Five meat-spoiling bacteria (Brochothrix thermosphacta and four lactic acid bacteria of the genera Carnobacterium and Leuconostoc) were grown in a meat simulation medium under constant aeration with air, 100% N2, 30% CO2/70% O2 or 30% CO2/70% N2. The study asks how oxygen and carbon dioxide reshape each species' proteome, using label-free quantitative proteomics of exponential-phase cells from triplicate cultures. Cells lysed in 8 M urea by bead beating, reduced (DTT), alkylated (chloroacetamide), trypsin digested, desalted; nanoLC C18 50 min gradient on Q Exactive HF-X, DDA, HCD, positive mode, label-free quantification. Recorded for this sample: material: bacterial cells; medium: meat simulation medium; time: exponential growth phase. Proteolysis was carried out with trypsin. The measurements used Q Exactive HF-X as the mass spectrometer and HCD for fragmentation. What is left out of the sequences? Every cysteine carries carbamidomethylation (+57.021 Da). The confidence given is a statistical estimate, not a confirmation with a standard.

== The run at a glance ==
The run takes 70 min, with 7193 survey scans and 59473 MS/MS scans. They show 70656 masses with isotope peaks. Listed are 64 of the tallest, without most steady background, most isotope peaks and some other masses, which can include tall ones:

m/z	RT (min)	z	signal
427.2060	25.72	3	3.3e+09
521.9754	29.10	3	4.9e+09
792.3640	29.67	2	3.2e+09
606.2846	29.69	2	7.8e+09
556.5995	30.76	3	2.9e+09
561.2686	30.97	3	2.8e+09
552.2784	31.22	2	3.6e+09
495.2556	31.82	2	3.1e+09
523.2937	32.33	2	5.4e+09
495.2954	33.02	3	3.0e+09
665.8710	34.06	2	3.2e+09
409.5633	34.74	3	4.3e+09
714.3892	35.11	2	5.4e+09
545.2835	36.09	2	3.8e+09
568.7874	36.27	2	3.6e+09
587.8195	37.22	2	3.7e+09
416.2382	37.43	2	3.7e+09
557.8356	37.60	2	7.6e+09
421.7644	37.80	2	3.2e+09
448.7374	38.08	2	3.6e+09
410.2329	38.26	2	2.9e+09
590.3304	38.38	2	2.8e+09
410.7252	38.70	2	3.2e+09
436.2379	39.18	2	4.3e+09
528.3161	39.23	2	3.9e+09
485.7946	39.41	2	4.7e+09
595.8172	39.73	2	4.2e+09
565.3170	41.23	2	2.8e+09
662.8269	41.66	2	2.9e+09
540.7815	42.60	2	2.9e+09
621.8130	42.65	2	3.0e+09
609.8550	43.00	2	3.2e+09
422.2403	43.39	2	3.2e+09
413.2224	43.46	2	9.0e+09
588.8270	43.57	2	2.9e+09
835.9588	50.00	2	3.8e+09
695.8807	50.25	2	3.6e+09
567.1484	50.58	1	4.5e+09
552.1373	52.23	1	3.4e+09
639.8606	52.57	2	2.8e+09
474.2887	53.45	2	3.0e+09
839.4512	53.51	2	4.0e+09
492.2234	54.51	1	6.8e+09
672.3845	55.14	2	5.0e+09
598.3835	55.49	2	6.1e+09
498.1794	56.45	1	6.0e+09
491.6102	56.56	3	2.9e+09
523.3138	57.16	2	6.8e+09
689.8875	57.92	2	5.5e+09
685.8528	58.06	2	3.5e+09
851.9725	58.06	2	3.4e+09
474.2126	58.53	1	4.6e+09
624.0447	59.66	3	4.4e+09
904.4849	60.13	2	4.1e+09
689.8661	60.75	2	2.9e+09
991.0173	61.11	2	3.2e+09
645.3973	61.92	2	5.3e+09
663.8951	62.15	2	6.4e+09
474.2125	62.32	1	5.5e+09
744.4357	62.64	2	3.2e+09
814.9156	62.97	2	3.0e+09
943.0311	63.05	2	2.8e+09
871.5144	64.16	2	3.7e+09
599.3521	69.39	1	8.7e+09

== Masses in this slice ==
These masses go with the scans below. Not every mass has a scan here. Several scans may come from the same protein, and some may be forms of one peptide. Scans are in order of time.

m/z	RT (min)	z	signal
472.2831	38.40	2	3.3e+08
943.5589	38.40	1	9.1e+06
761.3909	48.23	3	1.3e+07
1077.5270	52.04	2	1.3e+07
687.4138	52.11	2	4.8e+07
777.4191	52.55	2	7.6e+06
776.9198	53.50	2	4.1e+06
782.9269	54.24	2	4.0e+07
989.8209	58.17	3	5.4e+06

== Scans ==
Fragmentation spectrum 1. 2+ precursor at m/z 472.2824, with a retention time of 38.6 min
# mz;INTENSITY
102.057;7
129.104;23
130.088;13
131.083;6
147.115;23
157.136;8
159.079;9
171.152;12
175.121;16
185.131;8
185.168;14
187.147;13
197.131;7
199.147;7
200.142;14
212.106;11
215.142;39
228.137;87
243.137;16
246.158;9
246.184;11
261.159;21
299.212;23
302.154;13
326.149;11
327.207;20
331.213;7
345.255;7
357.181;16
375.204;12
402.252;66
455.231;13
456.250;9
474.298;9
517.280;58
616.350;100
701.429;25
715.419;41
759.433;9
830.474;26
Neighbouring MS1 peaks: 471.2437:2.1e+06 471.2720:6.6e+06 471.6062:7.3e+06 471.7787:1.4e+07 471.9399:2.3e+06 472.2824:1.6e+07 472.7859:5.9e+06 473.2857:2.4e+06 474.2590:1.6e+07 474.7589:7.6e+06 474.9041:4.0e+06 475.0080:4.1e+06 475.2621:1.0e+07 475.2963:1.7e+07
Annotated peaks: 147.12 -> y1, 246.18 -> y2, 345.26 -> y3, 474.30 -> y4, 701.43 -> y6, 830.47 -> y7, 243.14 -> b2, 357.18 -> b3, 129.10 -> y1-H2O, 130.09 -> y1-NH3, 215.14 -> a2, 456.25 -> int(NIEV), 102.06 -> imm E
Proposed peptide: LENIEVVK
Estimated confidence: 90%
Not ruled out: none in contention

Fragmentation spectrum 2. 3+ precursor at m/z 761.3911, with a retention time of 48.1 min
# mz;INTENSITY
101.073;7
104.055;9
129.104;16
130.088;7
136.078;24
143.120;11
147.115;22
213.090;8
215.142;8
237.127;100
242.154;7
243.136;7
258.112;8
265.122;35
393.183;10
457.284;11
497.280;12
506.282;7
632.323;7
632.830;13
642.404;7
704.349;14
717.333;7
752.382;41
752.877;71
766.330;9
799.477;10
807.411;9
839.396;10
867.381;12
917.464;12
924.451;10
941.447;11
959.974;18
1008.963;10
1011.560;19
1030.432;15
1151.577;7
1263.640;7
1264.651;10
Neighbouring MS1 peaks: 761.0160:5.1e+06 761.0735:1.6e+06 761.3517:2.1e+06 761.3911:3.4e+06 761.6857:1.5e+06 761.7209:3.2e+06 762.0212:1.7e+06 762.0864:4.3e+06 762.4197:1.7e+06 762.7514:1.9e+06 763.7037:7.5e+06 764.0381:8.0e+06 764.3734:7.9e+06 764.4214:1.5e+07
Annotated peaks: 147.12 -> y1, 393.18 -> y3, 766.33 -> y6, 867.38 -> y7, 1030.43 -> y8, 799.48 -> b9, 1011.56 -> b11, 506.28 -> b11++, 129.10 -> y1-H2O, 130.09 -> y1-NH3, 497.28 -> b11-H2O++, 807.41 -> b16-NH3++, 242.15 -> int(AIG), 101.07 -> imm Q, 104.06 -> imm M, 136.08 -> imm Y
Proposed peptide: KSALAIGGTPDLQYTNQMMDK
Estimated confidence: 90%
Not ruled out: none in contention

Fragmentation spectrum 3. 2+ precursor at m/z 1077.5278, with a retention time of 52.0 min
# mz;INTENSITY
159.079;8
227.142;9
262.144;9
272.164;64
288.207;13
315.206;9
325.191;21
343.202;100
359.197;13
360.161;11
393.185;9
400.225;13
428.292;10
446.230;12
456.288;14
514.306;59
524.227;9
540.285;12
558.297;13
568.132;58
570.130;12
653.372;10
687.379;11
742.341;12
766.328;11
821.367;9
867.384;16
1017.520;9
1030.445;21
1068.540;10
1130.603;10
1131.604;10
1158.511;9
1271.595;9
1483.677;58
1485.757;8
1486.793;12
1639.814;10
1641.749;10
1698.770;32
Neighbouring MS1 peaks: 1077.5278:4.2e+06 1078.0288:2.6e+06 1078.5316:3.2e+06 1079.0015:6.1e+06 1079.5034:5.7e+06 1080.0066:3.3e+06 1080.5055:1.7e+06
Relative to scan 2, this peptide measures about 128.11 Da lighter. The peaks in common include scan 2's y3, y6, y7 and y8.
Annotated peaks: 262.14 -> y2, 393.19 -> y3, 524.23 -> y4, 766.33 -> y6, 867.38 -> y7, 1030.45 -> y8, 1158.51 -> y9, 1271.60 -> y10, 1483.68 -> y12, 742.34 -> y12++, 1641.75 -> y14, 1698.77 -> y15, 159.08 -> b2, 272.16 -> b3, 343.20 -> b4, 456.29 -> b5, 325.19 -> b4-H2O, 653.37 -> b8-H2O, 315.21 -> a4, 428.29 -> a5
Proposed peptide: SALAIGGTPDLQYTNQMMDK
Estimated confidence: 99%
Not ruled out: none in contention

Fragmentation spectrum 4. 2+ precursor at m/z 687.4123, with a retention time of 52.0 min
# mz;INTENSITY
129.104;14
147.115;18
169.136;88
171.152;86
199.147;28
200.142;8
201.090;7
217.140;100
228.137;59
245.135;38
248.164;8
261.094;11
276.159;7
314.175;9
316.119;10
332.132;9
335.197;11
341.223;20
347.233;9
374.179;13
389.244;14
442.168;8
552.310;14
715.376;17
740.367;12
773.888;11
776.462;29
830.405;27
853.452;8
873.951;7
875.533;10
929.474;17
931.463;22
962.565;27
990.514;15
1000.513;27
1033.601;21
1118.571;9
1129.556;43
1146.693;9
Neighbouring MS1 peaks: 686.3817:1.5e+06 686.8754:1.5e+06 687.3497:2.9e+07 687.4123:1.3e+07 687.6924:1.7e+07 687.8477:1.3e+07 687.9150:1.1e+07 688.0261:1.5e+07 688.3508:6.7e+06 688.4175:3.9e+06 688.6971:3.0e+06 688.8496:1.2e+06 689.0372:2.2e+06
Annotated peaks: 147.12 -> y1, 347.23 -> y3, 776.46 -> y8, 875.53 -> y9, 962.57 -> y10, 1033.60 -> y11, 1146.69 -> y12, 228.14 -> b2, 341.22 -> b3, 129.10 -> y1-H2O, 200.14 -> a2
Proposed peptide: INLASVGGTTISLK
Estimated confidence: 99%
Not ruled out: none in contention
Likely also present: LMEAVDYYLEK, 2+, precursor 687.35. Ions: 245.14 -> b2, 276.16 -> y2, 374.18 -> b3, 389.24 -> y3, 552.31 -> y4, 715.38 -> y5, 830.41 -> y6, 929.47 -> y7, 1000.51 -> y8, 1129.56 -> y9

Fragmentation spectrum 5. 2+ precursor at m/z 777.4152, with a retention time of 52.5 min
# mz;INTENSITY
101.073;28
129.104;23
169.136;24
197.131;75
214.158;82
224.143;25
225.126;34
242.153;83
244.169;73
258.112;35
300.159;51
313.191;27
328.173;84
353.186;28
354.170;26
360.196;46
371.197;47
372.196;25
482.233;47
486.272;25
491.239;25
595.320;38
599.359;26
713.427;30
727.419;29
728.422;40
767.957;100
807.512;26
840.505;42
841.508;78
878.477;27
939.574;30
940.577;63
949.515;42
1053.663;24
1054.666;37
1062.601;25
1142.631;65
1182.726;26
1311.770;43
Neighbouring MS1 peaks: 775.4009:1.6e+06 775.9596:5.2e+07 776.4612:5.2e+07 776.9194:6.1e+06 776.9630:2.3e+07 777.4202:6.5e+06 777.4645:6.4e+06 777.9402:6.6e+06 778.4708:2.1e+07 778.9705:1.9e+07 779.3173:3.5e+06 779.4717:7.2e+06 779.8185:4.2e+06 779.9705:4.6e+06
Annotated peaks: 878.48 -> y8, 949.52 -> y9, 1062.60 -> y10, 328.17 -> b3, 491.24 -> b4, 129.10 -> y1-H2O, 713.43 -> y7-CH4SO
Proposed peptide: MPVYLATPLTTM[+15.9949]AK via the M+1 peak
Estimated confidence: 70%
Not ruled out: none in contention

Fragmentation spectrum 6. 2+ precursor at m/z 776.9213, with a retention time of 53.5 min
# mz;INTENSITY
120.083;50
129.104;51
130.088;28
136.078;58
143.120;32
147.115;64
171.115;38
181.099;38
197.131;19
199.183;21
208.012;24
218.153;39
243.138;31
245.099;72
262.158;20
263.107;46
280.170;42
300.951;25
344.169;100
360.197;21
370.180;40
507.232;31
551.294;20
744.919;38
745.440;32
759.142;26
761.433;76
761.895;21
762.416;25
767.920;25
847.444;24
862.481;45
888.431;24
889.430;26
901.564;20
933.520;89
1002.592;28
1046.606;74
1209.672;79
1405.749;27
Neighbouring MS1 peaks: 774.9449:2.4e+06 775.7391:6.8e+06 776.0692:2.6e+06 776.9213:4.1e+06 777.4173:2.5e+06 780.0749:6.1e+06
Annotated peaks: 147.12 -> y1, 218.15 -> y2, 551.29 -> y5, 761.43 -> y7, 862.48 -> y8, 933.52 -> y9, 1046.61 -> y10, 1209.67 -> y11, 245.10 -> b2, 344.17 -> b3, 507.23 -> b4, 129.10 -> y1-H2O, 130.09 -> y1-NH3, 181.10 -> b2-CH4SO, 280.17 -> b3-CH4SO, 744.92 -> p-CH4SO++, 767.92 -> p-H2O++, 197.13 -> int(PV), 360.20 -> int(PVY), 136.08 -> imm Y
Proposed peptide: M[+15.9949]PVYLATPLTTMAK
Estimated confidence: 99%
Not ruled out: none in contention

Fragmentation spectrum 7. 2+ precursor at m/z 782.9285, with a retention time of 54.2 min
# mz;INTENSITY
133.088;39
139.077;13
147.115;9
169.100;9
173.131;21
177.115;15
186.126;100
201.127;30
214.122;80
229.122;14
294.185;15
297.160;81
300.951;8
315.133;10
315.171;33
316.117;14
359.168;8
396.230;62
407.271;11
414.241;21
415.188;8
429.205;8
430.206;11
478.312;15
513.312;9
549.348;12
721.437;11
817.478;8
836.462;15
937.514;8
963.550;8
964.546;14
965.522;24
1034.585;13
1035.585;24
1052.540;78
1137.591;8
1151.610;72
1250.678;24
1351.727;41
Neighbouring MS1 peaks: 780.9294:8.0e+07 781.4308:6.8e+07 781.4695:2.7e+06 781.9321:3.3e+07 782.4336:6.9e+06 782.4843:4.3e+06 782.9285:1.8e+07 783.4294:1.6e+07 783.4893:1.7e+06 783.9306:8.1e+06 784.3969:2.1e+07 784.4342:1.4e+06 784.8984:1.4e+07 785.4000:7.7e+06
Annotated peaks: 147.12 -> y1, 294.19 -> y2, 407.27 -> y3, 478.31 -> y4, 549.35 -> y5, 721.44 -> y7, 836.46 -> y8, 1052.54 -> y10, 1151.61 -> y11, 1250.68 -> y12, 1351.73 -> y13, 214.12 -> b2, 315.17 -> b3, 414.24 -> b4, 513.31 -> b5, 297.16 -> b3-H2O, 396.23 -> b4-H2O, 186.13 -> a2, 173.13 -> int(VT-CO), 201.13 -> int(VT)
Proposed peptide: NVTVVSEDTAAALFK
Estimated confidence: 99%
Not ruled out: none in contention

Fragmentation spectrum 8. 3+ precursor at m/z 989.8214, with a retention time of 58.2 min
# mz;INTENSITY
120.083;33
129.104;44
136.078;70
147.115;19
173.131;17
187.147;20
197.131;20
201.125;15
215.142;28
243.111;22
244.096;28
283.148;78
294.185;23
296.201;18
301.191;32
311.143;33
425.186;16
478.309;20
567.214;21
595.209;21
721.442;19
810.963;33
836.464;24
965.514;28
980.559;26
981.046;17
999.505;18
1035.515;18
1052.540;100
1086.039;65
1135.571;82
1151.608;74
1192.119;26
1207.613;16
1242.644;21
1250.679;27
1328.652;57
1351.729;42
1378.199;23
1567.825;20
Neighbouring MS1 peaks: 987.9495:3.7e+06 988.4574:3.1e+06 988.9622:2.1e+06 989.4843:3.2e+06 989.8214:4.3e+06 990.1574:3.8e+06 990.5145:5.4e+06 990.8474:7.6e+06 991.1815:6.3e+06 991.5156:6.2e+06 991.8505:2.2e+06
Annotated peaks: 147.12 -> y1, 294.19 -> y2, 478.31 -> y4, 836.46 -> y8, 965.51 -> y9, 1052.54 -> y10, 1151.61 -> y11, 1250.68 -> y12, 1351.73 -> y13, 1207.61 -> y22++, 1328.65 -> y24++, 311.14 -> b2, 425.19 -> b3, 129.10 -> y1-H2O, 1035.52 -> y10-NH3, 283.15 -> a2, 173.13 -> int(VT-CO), 201.13 -> int(VT), 243.11 -> int(NQ), 244.10 -> int(NE), 120.08 -> imm F, 136.08 -> imm Y
Proposed peptide: YFNQNEYEDAKNVTVVSEDTAAALFK via the M+1 peak
Estimated confidence: 90%
Not ruled out: none in contention

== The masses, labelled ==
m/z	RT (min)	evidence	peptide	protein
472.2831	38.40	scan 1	LENIEVVK	Adhesin domain-containing protein (A0A7Z8G5Q1)
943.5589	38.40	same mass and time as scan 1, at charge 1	LENIEVVK	Adhesin domain-containing protein (A0A7Z8G5Q1)
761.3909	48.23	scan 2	KSALAIGGTPDLQYTNQMMDK	ABC transporter permease (A0A5F0MUJ3)
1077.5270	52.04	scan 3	SALAIGGTPDLQYTNQMMDK	ABC transporter permease (A0A5F0MUJ3)
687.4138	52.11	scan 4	INLASVGGTTISLK	ABC transporter permease (A0A5F0MUJ3)
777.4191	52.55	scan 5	MPVYLATPLTTM[+15.9949]AK via the M+1 peak (uncertain)	ABC transporter permease (A0A5F0MUJ3), if the peptide is right
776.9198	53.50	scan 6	M[+15.9949]PVYLATPLTTMAK	ABC transporter permease (A0A5F0MUJ3)
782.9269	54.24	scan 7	NVTVVSEDTAAALFK	ABC transporter permease (A0A5F0MUJ3)
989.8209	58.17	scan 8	YFNQNEYEDAKNVTVVSEDTAAALFK via the M+1 peak	ABC transporter permease (A0A5F0MUJ3)

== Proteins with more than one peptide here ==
- Scans 2, 3, 4, 6, 7 and 8: 6 peptides of ABC transporter permease (CKN69_05960, A0A5F0MUJ3). These scans cover residues 110-130, 137-162, 172-185 and 206-219 of its 408 residues. Scan 5 may belong here too.